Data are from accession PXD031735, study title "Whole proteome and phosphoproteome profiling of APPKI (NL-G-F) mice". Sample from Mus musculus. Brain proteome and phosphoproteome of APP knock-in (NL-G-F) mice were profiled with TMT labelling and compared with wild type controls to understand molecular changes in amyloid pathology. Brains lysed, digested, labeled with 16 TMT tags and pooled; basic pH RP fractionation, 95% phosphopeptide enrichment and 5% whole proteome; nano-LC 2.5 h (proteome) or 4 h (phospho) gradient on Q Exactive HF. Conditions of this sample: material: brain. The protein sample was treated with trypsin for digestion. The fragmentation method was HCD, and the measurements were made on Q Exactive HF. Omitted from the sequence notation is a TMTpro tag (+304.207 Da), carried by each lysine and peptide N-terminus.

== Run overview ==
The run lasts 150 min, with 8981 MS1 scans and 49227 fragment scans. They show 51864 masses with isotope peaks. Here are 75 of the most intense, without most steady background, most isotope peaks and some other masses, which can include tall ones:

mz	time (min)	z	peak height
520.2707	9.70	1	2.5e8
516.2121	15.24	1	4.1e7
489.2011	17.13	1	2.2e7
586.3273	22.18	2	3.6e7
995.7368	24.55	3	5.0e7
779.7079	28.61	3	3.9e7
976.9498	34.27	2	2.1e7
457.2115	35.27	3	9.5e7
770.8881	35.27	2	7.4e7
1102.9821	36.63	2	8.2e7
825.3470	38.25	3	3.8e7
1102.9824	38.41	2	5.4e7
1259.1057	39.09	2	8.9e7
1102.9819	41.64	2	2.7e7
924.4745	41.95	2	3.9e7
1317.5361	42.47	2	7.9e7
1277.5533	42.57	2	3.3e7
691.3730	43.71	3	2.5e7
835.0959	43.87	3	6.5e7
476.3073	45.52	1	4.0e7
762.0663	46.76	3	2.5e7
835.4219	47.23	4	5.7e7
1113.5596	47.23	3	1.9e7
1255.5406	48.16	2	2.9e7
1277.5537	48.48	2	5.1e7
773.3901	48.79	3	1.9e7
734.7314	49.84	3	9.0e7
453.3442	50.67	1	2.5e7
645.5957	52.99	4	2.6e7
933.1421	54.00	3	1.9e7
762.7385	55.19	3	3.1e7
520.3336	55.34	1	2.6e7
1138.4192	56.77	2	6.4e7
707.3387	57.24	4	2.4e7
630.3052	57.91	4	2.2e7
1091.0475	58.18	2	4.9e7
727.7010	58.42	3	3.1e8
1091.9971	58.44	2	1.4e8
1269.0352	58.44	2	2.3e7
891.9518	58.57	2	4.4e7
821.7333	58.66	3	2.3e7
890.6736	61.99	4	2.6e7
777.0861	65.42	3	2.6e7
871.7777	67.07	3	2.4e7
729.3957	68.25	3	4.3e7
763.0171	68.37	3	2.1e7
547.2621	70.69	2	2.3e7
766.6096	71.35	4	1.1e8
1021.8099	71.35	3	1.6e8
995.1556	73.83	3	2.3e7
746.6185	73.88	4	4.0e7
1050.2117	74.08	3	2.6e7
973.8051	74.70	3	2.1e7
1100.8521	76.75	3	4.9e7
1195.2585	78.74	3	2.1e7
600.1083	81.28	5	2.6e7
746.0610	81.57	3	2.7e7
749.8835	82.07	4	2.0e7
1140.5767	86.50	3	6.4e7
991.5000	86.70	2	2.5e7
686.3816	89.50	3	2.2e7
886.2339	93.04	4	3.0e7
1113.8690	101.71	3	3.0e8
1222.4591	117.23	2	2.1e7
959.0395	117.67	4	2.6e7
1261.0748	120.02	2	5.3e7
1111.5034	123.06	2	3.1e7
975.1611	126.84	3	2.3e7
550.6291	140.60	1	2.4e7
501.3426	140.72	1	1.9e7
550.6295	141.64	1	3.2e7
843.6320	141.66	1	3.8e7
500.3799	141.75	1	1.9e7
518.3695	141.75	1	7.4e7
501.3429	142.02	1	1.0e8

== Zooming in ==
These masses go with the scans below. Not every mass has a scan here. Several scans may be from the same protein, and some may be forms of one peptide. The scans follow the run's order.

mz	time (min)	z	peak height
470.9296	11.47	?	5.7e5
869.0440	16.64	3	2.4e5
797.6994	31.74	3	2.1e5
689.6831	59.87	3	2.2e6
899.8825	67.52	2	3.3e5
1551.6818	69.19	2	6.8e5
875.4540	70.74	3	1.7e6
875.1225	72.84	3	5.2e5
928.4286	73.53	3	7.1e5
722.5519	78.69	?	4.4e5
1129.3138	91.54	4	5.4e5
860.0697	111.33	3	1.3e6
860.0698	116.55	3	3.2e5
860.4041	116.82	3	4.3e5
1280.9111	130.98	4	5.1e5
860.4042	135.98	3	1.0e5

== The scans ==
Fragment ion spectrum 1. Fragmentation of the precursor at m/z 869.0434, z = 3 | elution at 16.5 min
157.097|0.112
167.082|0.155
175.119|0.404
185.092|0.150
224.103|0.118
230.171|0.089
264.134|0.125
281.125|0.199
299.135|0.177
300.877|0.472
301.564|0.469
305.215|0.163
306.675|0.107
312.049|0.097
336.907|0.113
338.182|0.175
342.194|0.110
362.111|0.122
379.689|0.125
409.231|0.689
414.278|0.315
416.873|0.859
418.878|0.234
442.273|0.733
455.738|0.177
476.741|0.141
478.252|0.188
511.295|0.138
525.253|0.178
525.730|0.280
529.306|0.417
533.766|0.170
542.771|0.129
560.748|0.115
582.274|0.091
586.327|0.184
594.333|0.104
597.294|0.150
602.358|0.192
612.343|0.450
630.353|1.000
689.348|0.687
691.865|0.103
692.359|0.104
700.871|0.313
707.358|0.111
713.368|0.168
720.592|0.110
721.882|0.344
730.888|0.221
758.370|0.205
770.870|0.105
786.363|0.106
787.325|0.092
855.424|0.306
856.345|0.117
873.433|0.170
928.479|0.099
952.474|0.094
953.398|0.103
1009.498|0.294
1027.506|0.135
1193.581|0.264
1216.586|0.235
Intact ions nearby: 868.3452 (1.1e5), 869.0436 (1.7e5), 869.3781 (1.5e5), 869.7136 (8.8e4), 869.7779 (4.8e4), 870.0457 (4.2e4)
Top hit: HSTPSNSSNPSGPPS[Phospho]PNS[Phospho]PHR
Confidence: 55%
Alternatives: HSTPSNSSNPS[Phospho]GPPSPNS[Phospho]PHR 20%; HSTPSNSS[Phospho]NPSGPPSPNS[Phospho]PHR 10%
Peaks accounted for, assuming the first: 157.097 = int PS-CO; 167.082 = int PS-H2O; 175.119 = y1; 185.092 = int PS; 281.125 = int PSN-H2O; 299.135 = int PSN; 305.215 = tag ion; 306.675 = b3-H2O 2+; 362.111 = int PPS[Phospho]; 409.231 = y3; 414.278 = a1; 442.273 = b1; 455.738 = b6-H2O 2+; 478.252 = y4-H3PO4; 511.295 = b2-H2O; 525.730 = y9-H3PO4 2+; 529.306 = b2; 542.771 = b8-H2O 2+; 602.358 = a3; 612.343 = b3-H2O; 630.353 = b3; 689.348 = y6-H3PO4; 787.325 = y6; 856.345 = y7-H3PO4; 928.479 = b6; 953.398 = y8-H3PO4; 1216.586 = b9

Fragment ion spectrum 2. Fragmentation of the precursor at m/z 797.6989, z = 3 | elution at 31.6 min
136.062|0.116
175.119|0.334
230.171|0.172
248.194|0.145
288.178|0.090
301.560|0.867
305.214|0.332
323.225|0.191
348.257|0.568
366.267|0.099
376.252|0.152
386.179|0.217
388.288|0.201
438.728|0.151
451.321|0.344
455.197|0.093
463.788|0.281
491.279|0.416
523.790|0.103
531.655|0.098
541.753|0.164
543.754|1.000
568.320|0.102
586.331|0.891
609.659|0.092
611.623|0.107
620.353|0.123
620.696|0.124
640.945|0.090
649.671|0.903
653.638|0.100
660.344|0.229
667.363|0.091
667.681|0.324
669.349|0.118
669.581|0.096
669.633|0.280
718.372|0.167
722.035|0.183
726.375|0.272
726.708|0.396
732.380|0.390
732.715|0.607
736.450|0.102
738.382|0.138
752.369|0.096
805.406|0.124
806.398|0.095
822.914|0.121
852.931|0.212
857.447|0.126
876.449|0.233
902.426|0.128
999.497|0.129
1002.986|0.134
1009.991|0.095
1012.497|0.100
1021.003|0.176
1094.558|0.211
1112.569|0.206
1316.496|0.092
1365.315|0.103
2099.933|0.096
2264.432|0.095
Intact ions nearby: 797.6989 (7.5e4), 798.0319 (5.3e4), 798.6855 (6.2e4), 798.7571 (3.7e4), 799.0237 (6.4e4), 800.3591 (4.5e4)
Top hit: ADGGRDS[Phospho]RPAS[Phospho]AAEPGGSLR
Confidence: 90%
Alternatives: none close
Peaks accounted for: 175.119 = y1; 305.214 = tag ion; 348.257 = a1; 376.252 = b1; 386.179 = int DGGR; 438.728 = b6 2+; 491.279 = b2; 568.320 = y6-H2O; 586.331 = y6; 857.447 = y9; 876.449 = b6; 1094.558 = y12-H3PO4

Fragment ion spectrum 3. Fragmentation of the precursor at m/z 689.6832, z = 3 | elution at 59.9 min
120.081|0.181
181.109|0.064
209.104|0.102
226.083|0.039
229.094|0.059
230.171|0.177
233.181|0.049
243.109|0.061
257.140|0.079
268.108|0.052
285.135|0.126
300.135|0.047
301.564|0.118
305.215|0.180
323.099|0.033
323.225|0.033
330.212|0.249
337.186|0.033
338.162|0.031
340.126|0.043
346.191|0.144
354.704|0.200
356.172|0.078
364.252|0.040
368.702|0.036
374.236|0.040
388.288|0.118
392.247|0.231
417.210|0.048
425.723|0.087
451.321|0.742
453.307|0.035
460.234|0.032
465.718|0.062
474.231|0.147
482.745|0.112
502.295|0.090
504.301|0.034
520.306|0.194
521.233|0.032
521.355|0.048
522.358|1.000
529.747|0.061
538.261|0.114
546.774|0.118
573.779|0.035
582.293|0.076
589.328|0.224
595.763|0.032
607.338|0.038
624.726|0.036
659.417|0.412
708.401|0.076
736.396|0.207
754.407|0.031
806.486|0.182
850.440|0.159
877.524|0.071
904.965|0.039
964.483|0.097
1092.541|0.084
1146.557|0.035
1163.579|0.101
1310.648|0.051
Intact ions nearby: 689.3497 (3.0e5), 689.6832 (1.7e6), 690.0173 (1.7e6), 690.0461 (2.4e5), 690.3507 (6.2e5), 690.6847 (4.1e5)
Top hit: SQS[Phospho]FNNQAFHAK
Confidence: 98%
Alternatives: none close
Peaks accounted for: 120.081 = imm(F); 181.109 = int HA-CO; 209.104 = int HA; 229.094 = int NN; 243.109 = int NQ; 257.140 = int FH-CO; 285.135 = int FH; 305.215 = tag ion; 330.212 = y3 2+; 356.172 = int AFH; 364.252 = a1; 392.247 = b1; 451.321 = y1; 502.295 = b2-H2O; 520.306 = b2; 522.358 = y2; 589.328 = b3-H3PO4; 659.417 = y3; 736.396 = b4-H3PO4; 806.486 = y4; 850.440 = b5-H3PO4; 877.524 = y5; 964.483 = b6-H3PO4; 1092.541 = b7-H3PO4; 1163.579 = b8-H3PO4; 1310.648 = b9-H3PO4

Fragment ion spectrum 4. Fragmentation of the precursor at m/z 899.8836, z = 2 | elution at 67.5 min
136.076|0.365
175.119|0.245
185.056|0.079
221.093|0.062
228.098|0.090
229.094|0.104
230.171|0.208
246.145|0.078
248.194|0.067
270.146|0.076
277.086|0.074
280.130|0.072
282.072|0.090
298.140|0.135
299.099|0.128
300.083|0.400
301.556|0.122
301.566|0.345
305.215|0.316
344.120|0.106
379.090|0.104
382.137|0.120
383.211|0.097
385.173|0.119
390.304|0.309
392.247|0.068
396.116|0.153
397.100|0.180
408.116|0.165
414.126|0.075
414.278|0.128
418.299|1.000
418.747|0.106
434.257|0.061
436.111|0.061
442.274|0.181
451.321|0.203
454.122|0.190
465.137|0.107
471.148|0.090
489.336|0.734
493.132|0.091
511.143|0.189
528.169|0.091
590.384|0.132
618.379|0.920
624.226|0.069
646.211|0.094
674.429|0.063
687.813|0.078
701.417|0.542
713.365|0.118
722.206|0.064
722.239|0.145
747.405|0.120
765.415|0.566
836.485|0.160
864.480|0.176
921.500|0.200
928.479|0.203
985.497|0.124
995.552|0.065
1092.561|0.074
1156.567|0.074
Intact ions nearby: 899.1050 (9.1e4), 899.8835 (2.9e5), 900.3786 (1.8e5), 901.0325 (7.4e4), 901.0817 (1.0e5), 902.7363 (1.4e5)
Top hit: LAEM[Oxidation]YGGNDS[Phospho]DLN
Confidence: 99%
Alternatives: none close
Peaks accounted for: 136.076 = imm(Y); 221.093 = int YG; 229.094 = int GGN; 246.145 = y2; 277.086 = int EM[Oxidation]; 305.215 = tag ion; 344.120 = int GGND; 390.304 = a1; 396.116 = int S[Phospho]DL; 418.299 = b1; 489.336 = b2; 511.143 = y4-NH3; 528.169 = y4; 590.384 = a3; 618.379 = b3; 701.417 = b4-CH4SO; 747.405 = b4-H2O; 765.415 = b4; 864.480 = b5-CH4SO; 921.500 = b6-CH4SO; 928.479 = b5; 985.497 = b6; 1092.561 = b8-CH4SO; 1156.567 = b8

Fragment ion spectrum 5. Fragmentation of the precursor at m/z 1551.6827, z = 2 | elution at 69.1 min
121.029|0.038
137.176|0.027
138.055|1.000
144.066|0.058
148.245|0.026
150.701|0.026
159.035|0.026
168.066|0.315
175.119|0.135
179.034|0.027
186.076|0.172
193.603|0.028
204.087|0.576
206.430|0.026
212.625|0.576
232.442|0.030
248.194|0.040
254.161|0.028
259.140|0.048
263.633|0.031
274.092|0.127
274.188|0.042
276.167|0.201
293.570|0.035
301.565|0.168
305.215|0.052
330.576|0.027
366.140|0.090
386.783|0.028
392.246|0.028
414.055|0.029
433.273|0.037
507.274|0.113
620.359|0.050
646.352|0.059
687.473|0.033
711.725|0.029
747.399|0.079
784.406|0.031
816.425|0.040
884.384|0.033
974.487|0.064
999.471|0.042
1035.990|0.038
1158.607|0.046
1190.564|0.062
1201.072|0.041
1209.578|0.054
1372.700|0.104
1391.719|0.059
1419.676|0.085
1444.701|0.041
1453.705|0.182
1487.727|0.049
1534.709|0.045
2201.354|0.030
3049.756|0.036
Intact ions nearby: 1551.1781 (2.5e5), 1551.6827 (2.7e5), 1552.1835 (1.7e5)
Top hit: SDIS[Phospho]ERPSVDDVESETGS[Phospho]TGALETR selected as M+1
Confidence: 45%
Alternatives: SDISERPS[Phospho]VDDVESETGS[Phospho]TGALETR selected as M+1 35%; SDIS[Phospho]ERPSVDDVESET[Phospho]GSTGALETR selected as M+1 5%
Peaks accounted for, assuming the first: 175.119 = y1; 259.140 = y2-NH3; 276.167 = y2; 305.215 = tag ion; 392.246 = b1; 507.274 = b2; 620.359 = b3; 646.352 = y6; 747.399 = y7; 816.425 = y8-H3PO4; 974.487 = y10-H3PO4; 1158.607 = b8-H3PO4; 1190.564 = y12-H3PO4; 1372.700 = b10-H3PO4; 1487.727 = b11-H3PO4

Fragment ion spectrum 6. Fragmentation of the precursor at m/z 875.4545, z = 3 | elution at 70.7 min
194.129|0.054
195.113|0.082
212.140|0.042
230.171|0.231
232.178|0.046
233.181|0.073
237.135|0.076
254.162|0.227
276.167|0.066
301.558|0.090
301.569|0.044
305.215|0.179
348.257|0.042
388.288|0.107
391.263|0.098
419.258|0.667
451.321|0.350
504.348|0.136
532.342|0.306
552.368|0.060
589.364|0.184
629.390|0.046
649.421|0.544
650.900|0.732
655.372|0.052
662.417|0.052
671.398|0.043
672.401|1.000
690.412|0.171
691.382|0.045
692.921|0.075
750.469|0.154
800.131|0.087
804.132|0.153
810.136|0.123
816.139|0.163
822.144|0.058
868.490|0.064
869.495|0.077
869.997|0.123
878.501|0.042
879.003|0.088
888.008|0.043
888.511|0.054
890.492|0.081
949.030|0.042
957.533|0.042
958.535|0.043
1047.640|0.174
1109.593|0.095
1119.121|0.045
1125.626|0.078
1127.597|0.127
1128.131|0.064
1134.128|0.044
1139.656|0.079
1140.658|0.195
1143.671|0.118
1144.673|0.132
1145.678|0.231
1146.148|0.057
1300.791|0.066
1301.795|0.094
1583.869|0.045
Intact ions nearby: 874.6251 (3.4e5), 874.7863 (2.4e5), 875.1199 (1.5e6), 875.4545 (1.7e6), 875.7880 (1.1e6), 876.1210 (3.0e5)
Top hit: NLGTPTS[Phospho]ST[Phospho]PRPSITPTK selected as M+1
Confidence: 55%
Alternatives: NLGTPTSS[Phospho]T[Phospho]PRPSITPTK selected as M+1 30%; NLGT[Phospho]PTSST[Phospho]PRPSITPTK selected as M+1 5%; NLGTPTS[Phospho]S[Phospho]TPRPSITPTK selected as M+1 5%
Peaks accounted for, assuming the first: 254.162 = int PR; 305.215 = tag ion; 391.263 = a1; 419.258 = b1; 451.321 = y1; 504.348 = a2; 532.342 = b2; 552.368 = y2; 589.364 = b3; 649.421 = y3; 650.900 = y9 2+; 662.417 = a4; 672.401 = b4-H2O; 690.412 = b4; 750.469 = y4; 888.511 = b6; 957.533 = b7-H3PO4; 958.535 = b7-H3PO4 iso1; 1047.640 = y7; 1300.791 = y9; 1301.795 = y9 iso1

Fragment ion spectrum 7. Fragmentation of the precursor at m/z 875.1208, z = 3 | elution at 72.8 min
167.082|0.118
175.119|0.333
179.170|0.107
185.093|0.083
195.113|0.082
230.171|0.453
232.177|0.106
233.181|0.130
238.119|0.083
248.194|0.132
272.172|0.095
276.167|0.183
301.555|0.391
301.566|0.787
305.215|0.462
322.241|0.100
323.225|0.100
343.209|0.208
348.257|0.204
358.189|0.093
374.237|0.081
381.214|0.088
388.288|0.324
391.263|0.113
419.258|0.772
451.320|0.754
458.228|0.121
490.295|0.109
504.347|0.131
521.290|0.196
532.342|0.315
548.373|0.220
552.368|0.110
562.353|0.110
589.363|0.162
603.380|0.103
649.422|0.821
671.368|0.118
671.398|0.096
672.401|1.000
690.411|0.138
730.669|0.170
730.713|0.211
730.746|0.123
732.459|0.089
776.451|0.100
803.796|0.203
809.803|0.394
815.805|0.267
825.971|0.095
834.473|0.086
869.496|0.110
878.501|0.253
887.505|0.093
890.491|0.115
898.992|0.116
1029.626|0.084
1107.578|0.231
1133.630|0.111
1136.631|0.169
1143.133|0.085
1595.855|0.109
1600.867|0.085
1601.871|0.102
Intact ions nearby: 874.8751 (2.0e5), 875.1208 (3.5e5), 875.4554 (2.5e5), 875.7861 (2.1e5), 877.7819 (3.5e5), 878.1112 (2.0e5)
Top hit: NLGT[Phospho]PTSSTPRPSIT[Phospho]PTK
Confidence: 30%
Alternatives: NLGTPTS[Phospho]STPRPSIT[Phospho]PTK 15%; NLGTPTSST[Phospho]PRPSIT[Phospho]PTK 15%; NLGTPT[Phospho]SSTPRPSIT[Phospho]PTK 10%
Peaks accounted for, assuming the first: 305.215 = tag ion; 391.263 = a1; 419.258 = b1; 451.320 = y1; 504.347 = a2; 532.342 = b2; 552.368 = y2; 589.363 = b3; 649.422 = y3; 672.401 = b4-H3PO4; 732.459 = y4-H3PO4; 878.501 = y14-H3PO4 2+; 1029.626 = y7-H3PO4

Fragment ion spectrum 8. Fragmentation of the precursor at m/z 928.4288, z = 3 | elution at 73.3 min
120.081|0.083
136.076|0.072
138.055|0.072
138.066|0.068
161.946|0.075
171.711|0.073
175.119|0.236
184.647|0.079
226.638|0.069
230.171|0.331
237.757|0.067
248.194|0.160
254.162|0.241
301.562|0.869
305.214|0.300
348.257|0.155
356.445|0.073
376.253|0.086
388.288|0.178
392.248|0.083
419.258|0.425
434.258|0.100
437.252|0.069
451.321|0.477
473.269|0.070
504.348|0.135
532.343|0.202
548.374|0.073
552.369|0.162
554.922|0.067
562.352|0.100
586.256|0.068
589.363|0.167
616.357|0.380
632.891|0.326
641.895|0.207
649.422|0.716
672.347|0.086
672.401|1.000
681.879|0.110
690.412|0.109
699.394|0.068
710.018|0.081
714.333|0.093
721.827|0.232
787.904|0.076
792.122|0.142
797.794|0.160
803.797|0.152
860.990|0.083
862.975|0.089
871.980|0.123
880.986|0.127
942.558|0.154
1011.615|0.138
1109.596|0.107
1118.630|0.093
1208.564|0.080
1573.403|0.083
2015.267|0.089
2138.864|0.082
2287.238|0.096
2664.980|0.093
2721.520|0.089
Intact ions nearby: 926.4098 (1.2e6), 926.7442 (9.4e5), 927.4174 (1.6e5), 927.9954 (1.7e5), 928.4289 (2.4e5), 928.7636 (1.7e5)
Top hit: NLGTPTS[Phospho]ST[Phospho]PRPS[Phospho]IT[Phospho]PTK
Confidence: 10%
Alternatives: NLGTPT[Phospho]SST[Phospho]PRPS[Phospho]IT[Phospho]PTK 10%; NLGTPTSS[Phospho]T[Phospho]PRPS[Phospho]IT[Phospho]PTK 10%; NLGTPTS[Phospho]S[Phospho]T[Phospho]PRPSIT[Phospho]PTK 5%
Peaks accounted for, assuming the first: 305.214 = tag ion; 419.258 = b1; 451.321 = y1; 504.348 = a2; 532.343 = b2; 552.369 = y2; 589.363 = b3; 649.422 = y3; 672.401 = b4-H2O; 681.879 = y9-H3PO4 2+; 690.412 = b4; 1109.596 = y7-H3PO4

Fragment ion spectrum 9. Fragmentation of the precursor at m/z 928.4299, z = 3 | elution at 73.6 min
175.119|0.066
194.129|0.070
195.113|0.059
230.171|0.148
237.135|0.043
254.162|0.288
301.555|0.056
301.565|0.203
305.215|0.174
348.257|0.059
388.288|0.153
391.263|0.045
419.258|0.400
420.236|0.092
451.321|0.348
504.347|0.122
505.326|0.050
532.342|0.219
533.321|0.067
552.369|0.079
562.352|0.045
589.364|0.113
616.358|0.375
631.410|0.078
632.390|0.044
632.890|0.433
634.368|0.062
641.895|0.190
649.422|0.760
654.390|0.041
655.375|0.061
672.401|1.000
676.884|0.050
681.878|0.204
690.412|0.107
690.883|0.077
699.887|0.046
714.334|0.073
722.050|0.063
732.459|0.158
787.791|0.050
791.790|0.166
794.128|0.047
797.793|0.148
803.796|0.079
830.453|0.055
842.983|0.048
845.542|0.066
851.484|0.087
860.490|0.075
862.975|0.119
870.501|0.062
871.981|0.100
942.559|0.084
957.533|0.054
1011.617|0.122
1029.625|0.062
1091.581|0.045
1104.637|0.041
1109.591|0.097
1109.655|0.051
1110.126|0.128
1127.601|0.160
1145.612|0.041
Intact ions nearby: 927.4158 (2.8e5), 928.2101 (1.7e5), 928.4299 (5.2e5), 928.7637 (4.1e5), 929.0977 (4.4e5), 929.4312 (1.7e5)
Top hit: NLGTPT[Phospho]SS[Phospho]T[Phospho]PRPSIT[Phospho]PTK
Confidence: 30%
Alternatives: NLGT[Phospho]PTSS[Phospho]T[Phospho]PRPSIT[Phospho]PTK 30%; NLGTPTS[Phospho]S[Phospho]T[Phospho]PRPSIT[Phospho]PTK 25%; NLGTPT[Phospho]S[Phospho]ST[Phospho]PRPSIT[Phospho]PTK 5%
Peaks accounted for, assuming the first: 254.162 = int PR; 305.215 = tag ion; 391.263 = a1; 419.258 = b1; 451.321 = y1; 504.347 = a2; 532.342 = b2; 552.369 = y2; 589.364 = b3; 631.410 = y3-H2O; 632.390 = y3-NH3; 641.895 = y9-H3PO4 2+; 649.422 = y3; 672.401 = b4-H2O; 681.878 = y9-H2O 2+; 690.412 = b4; 690.883 = y9 2+; 732.459 = y4-H3PO4; 845.542 = y5-H3PO4; 870.501 = b6-H3PO4; 957.533 = b7-H3PO4; 1029.625 = y7-H3PO4; 1109.591 = y7-H2O; 1127.601 = y7

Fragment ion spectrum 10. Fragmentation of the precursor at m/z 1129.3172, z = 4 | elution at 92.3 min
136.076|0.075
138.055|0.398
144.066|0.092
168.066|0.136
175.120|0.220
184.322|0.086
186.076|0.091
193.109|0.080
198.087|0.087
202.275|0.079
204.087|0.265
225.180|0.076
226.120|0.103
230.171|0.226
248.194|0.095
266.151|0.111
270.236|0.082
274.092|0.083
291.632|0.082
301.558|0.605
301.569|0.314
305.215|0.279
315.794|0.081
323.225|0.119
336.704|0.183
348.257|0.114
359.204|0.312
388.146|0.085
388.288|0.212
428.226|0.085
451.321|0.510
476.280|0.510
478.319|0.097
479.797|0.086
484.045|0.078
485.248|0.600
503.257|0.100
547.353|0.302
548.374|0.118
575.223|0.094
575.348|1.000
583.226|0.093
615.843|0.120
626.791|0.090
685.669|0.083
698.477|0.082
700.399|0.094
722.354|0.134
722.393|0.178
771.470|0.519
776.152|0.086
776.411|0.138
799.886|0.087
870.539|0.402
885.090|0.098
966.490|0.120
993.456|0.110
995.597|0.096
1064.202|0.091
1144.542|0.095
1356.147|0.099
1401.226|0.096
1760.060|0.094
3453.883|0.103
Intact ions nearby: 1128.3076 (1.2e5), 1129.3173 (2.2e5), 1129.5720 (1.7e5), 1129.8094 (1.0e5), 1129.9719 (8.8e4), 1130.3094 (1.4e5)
Top hit: GNVPVVLNNPYSENEQS[Phospho]PASGKQSPTKNGS[Phospho]PSR selected as M+2
Confidence: 30%
Alternatives: GNVPVVLNNPYSENEQSPASGKQS[Phospho]PTKNGS[Phospho]PSR selected as M+2 25%; GNVPVVLNNPYSENEQSPAS[Phospho]GKQSPTKNGS[Phospho]PSR selected as M+2 10%; GNVPVVLNNPYSENEQSPASGKQSPT[Phospho]KNGS[Phospho]PSR selected as M+2 10%
Peaks accounted for, assuming the first: 136.076 = imm(Y); 175.120 = y1; 305.215 = tag ion; 359.204 = y3; 428.226 = y4-H3PO4; 476.280 = b2; 485.248 = y5-H3PO4; 547.353 = a3; 575.348 = b3; 583.226 = y5; 771.470 = b5; 870.539 = b6; 1356.147 = y19 2+

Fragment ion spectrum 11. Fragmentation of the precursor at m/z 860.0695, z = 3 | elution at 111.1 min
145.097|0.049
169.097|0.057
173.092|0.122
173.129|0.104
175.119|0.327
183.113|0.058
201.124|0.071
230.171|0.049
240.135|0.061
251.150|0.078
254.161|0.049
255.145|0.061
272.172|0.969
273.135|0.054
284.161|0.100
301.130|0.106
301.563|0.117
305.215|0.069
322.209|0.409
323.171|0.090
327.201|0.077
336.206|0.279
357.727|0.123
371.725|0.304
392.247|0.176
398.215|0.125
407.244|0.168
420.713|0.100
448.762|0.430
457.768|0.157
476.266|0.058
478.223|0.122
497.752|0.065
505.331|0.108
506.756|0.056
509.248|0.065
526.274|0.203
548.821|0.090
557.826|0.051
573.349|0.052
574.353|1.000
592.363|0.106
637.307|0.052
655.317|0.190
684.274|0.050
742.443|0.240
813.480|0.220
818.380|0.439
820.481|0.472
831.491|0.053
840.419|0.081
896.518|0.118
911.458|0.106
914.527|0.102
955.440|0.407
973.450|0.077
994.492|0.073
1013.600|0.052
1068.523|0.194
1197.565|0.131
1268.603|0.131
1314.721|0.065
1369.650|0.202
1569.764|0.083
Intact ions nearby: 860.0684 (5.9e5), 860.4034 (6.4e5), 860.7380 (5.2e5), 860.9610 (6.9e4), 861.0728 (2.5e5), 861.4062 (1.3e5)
Top hit: SLS[Phospho]PAATVTAELHYEQGS[Phospho]PR
Confidence: 99%
Alternatives: none close
Peaks accounted for: 145.097 = int AT-CO; 169.097 = int PA; 173.092 = int AT; 173.129 = int TV-CO; 175.119 = y1; 183.113 = int TV-H2O; 201.124 = int TV; 240.135 = int PAA; 251.150 = int LH; 254.161 = y2-H2O; 255.145 = y2-NH3; 272.172 = y2; 273.135 = int HY-CO; 301.130 = int HY; 305.215 = tag ion; 392.247 = b1; 398.215 = y4-H3PO4; 478.223 = y8-H3PO4 2+; 505.331 = b2; 526.274 = y5-H3PO4; 574.353 = b3-H3PO4; 655.317 = y6-H3PO4; 742.443 = b5-H3PO4; 813.480 = b6-H3PO4; 818.380 = y7-H3PO4; 840.419 = b5; 911.458 = b6; 914.527 = b7-H3PO4; 955.440 = y8-H3PO4; 994.492 = b7-H2O; 1013.600 = b8-H3PO4; 1068.523 = y9-H3PO4; 1197.565 = y10-H3PO4; 1268.603 = y11-H3PO4; 1314.721 = b11-H3PO4; 1369.650 = y12-H3PO4; 1569.764 = y14-H3PO4

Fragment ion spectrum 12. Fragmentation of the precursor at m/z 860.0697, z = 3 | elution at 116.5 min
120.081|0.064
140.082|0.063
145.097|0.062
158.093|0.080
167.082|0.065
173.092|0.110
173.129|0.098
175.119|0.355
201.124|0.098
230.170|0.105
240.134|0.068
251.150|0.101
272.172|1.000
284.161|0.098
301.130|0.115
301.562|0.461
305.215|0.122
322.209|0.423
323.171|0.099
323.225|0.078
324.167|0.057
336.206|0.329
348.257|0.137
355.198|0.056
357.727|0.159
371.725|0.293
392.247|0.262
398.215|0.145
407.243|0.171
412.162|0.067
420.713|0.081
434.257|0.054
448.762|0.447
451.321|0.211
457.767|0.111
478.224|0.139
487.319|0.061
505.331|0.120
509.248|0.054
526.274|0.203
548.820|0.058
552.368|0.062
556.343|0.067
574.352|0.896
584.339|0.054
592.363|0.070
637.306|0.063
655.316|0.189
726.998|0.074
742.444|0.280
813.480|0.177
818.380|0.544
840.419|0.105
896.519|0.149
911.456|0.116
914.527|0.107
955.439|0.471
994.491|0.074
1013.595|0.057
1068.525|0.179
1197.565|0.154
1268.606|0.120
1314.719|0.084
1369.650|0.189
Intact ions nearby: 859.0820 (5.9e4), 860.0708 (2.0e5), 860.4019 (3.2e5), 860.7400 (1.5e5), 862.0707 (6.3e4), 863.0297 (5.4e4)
Same precursor as scan 11, but 5 min later. Recurring here: scan 11's b1, b2, b5, b6, y1 and y2.
Top hit: SLS[Phospho]PAATVTAELHYEQGS[Phospho]PR
Confidence: 99%
Alternatives: none close
Peaks accounted for: 145.097 = int AT-CO; 158.093 = y1-NH3; 173.092 = int AT; 173.129 = int TV-CO; 175.119 = y1; 201.124 = int TV; 240.134 = int PAA; 251.150 = int LH; 272.172 = y2; 301.130 = int HY; 305.215 = tag ion; 392.247 = b1; 398.215 = y4-H3PO4; 478.224 = y8-H3PO4 2+; 487.319 = b2-H2O; 505.331 = b2; 526.274 = y5-H3PO4; 574.352 = b3-H3PO4; 655.316 = y6-H3PO4; 742.444 = b5-H3PO4; 813.480 = b6-H3PO4; 818.380 = y7-H3PO4; 840.419 = b5; 911.456 = b6; 914.527 = b7-H3PO4; 955.439 = y8-H3PO4; 994.491 = b7-H2O; 1013.595 = b8-H3PO4; 1068.525 = y9-H3PO4; 1197.565 = y10-H3PO4; 1268.606 = y11-H3PO4; 1314.719 = b11-H3PO4; 1369.650 = y12-H3PO4

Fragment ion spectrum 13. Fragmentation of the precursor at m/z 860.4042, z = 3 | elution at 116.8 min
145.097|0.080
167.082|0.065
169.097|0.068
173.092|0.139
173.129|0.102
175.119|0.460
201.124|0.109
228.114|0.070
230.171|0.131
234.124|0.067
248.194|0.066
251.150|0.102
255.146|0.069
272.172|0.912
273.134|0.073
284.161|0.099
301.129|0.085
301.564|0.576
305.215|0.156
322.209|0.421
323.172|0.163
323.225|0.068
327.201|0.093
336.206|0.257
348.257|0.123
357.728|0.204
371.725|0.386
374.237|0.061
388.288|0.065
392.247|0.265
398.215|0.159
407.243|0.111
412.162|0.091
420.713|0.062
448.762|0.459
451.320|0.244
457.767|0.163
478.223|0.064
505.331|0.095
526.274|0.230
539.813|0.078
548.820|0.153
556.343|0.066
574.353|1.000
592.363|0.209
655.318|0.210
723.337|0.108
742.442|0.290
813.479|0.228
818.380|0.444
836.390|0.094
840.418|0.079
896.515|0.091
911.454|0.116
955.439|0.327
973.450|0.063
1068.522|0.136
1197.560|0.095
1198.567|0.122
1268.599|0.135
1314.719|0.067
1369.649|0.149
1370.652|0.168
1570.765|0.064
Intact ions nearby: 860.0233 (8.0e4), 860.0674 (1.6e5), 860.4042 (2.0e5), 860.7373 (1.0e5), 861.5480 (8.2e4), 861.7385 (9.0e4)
Top hit: SLS[Phospho]PAATVTAELHYEQGS[Phospho]PR selected as M+1
Confidence: 98%
Alternatives: none close
Peaks accounted for: 145.097 = int AT-CO; 169.097 = int PA; 173.092 = int AT; 173.129 = int TV-CO; 175.119 = y1; 201.124 = int TV; 251.150 = int LH; 255.146 = y2-NH3; 272.172 = y2; 273.134 = int HY-CO; 301.129 = int HY; 305.215 = tag ion; 392.247 = b1; 398.215 = y4-H3PO4; 478.223 = y8-H3PO4 2+; 505.331 = b2; 526.274 = y5-H3PO4; 574.353 = b3-H3PO4; 655.318 = y6-H3PO4; 742.442 = b5-H3PO4; 813.479 = b6-H3PO4; 818.380 = y7-H3PO4; 840.418 = b5; 911.454 = b6; 955.439 = y8-H3PO4; 1068.522 = y9-H3PO4; 1197.560 = y10-H3PO4; 1198.567 = y10-H3PO4 iso1; 1268.599 = y11-H3PO4; 1314.719 = b11-H3PO4; 1369.649 = y12-H3PO4; 1370.652 = y12-H3PO4 iso1

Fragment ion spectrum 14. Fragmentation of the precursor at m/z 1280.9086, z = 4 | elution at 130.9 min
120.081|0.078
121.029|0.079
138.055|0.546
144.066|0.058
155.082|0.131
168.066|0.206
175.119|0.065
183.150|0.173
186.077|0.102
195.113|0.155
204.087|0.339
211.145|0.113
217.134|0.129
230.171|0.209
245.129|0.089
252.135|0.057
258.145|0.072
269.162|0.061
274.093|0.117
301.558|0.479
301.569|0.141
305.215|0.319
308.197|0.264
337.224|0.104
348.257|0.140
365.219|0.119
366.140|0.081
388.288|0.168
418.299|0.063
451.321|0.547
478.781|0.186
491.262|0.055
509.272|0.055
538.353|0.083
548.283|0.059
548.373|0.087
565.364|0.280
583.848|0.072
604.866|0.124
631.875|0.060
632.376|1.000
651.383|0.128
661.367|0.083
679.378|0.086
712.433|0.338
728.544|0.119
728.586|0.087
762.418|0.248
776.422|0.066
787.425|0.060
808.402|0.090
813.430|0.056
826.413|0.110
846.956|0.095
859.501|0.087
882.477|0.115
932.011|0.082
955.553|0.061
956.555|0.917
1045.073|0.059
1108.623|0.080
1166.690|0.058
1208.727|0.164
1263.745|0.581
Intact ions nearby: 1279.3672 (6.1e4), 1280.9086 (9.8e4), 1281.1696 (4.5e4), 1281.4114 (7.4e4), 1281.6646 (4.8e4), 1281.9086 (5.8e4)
Top hit: SQQQKPEEEAVSSSQS[Phospho]PTATEIPGPLGSGLM[Oxidation]PPLPFFNK selected as M+1
Confidence: 45%
Alternatives: SQQQKPEEEAVSSS[Phospho]QSPTATEIPGPLGSGLM[Oxidation]PPLPFFNK selected as M+1 10%; SQQQKPEEEAVSS[Phospho]SQSPTATEIPGPLGSGLM[Oxidation]PPLPFFNK selected as M+1 10%; SQQQKPEEEAVSSSQSPTAT[Phospho]EIPGPLGSGLM[Oxidation]PPLPFFNK selected as M+1 5%
Peaks accounted for, assuming the first: 120.081 = imm(F); 155.082 = int PG; 183.150 = int IP-CO; 195.113 = int PP; 211.145 = int IP; 217.134 = int PF-CO; 245.129 = int PF; 252.135 = int PGP; 258.145 = int AVS; 305.215 = tag ion; 308.197 = int PPL; 365.219 = int IPGP; 451.321 = y1; 478.781 = y5 2+; 509.272 = int PGPLGS; 565.364 = y2; 583.848 = y7 2+; 604.866 = b5 2+; 632.376 = y8 2+; 712.433 = y3; 776.422 = b4; 846.956 = b9 2+; 859.501 = y4; 882.477 = b10 2+; 932.011 = b11 2+; 956.555 = y5; 1045.073 = y17 2+; 1166.690 = y7; 1208.727 = b5; 1263.745 = y8

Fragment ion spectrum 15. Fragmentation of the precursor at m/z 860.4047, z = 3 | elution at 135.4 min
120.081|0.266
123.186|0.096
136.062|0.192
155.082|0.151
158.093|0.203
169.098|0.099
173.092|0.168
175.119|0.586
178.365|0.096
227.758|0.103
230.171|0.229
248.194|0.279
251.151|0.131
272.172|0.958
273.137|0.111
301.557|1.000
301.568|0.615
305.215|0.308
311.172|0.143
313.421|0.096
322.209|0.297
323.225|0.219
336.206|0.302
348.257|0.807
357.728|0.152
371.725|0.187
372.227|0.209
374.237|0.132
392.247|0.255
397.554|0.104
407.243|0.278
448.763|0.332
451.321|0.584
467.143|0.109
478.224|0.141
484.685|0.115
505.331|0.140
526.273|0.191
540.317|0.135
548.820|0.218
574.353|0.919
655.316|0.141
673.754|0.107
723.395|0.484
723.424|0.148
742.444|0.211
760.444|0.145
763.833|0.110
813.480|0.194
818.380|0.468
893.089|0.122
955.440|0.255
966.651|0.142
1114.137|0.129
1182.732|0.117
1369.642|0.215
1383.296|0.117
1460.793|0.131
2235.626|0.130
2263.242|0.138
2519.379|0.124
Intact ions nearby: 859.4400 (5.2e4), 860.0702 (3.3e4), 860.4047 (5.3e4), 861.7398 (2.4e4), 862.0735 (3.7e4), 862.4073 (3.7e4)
Top hit: SLS[Phospho]PAATVTAELHYEQGS[Phospho]PR selected as M+1
Confidence: 95%
Alternatives: none close
Peaks accounted for: 158.093 = y1-NH3; 175.119 = y1; 272.172 = y2; 305.215 = tag ion; 392.247 = b1; 478.224 = y8-H3PO4 2+; 505.331 = b2; 526.273 = y5-H3PO4; 574.353 = b3-H3PO4; 655.316 = y6-H3PO4; 742.444 = b5-H3PO4; 813.480 = b6-H3PO4; 818.380 = y7-H3PO4; 955.440 = y8-H3PO4; 1369.642 = y12-H3PO4

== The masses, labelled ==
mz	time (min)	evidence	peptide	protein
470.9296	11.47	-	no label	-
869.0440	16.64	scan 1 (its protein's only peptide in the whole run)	HSTPSNSSNPSGPPS[Phospho]PNS[Phospho]PHR (site uncertain)	Cdc42bpb (rests on one peptide)
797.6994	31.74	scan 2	ADGGRDS[Phospho]RPAS[Phospho]AAEPGGSLR	C2cd2l
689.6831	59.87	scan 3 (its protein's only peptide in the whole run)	SQS[Phospho]FNNQAFHAK	Ppp4r4 (rests on one peptide)
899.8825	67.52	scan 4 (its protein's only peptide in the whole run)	LAEM[Oxidation]YGGNDS[Phospho]DLN	Cdh9 (rests on one peptide)
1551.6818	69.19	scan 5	SDIS[Phospho]ERPSVDDVESETGS[Phospho]TGALETR selected as M+1 (site uncertain)	C2cd2l
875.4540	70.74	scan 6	NLGTPTS[Phospho]ST[Phospho]PRPSITPTK selected as M+1 (site uncertain)	C2cd2l
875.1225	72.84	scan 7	NLGT[Phospho]PTSSTPRPSIT[Phospho]PTK (only a guess)	C2cd2l, if the peptide is right
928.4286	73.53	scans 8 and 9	NLGTPT[Phospho]SS[Phospho]T[Phospho]PRPSIT[Phospho]PTK (site uncertain)	C2cd2l
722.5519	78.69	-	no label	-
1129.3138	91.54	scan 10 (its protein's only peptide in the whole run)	GNVPVVLNNPYSENEQS[Phospho]PASGKQSPTKNGS[Phospho]PSR selected as M+2 (only a guess)	Nos1, if the peptide is right (rests on one peptide)
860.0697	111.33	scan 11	SLS[Phospho]PAATVTAELHYEQGS[Phospho]PR	C2cd2l
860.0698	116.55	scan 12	SLS[Phospho]PAATVTAELHYEQGS[Phospho]PR	C2cd2l
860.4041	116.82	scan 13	SLS[Phospho]PAATVTAELHYEQGS[Phospho]PR selected as M+1	C2cd2l
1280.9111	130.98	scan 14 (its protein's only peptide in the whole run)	SQQQKPEEEAVSSSQS[Phospho]PTATEIPGPLGSGLM[Oxidation]PPLPFFNK selected as M+1 (only a guess)	Rtn1, if the peptide is right (rests on one peptide)
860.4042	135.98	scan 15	SLS[Phospho]PAATVTAELHYEQGS[Phospho]PR selected as M+1	C2cd2l

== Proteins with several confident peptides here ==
- Scans 2, 5, 6, 9, 11, 12, 13 and 15: 4 peptides of Phospholipid transfer protein C2CD2L (C2cd2l, Q80X80). These scans cover residues 42-61, 394-431 and 606-630 of its 706 residues. Scans 7 and 8 may belong here too.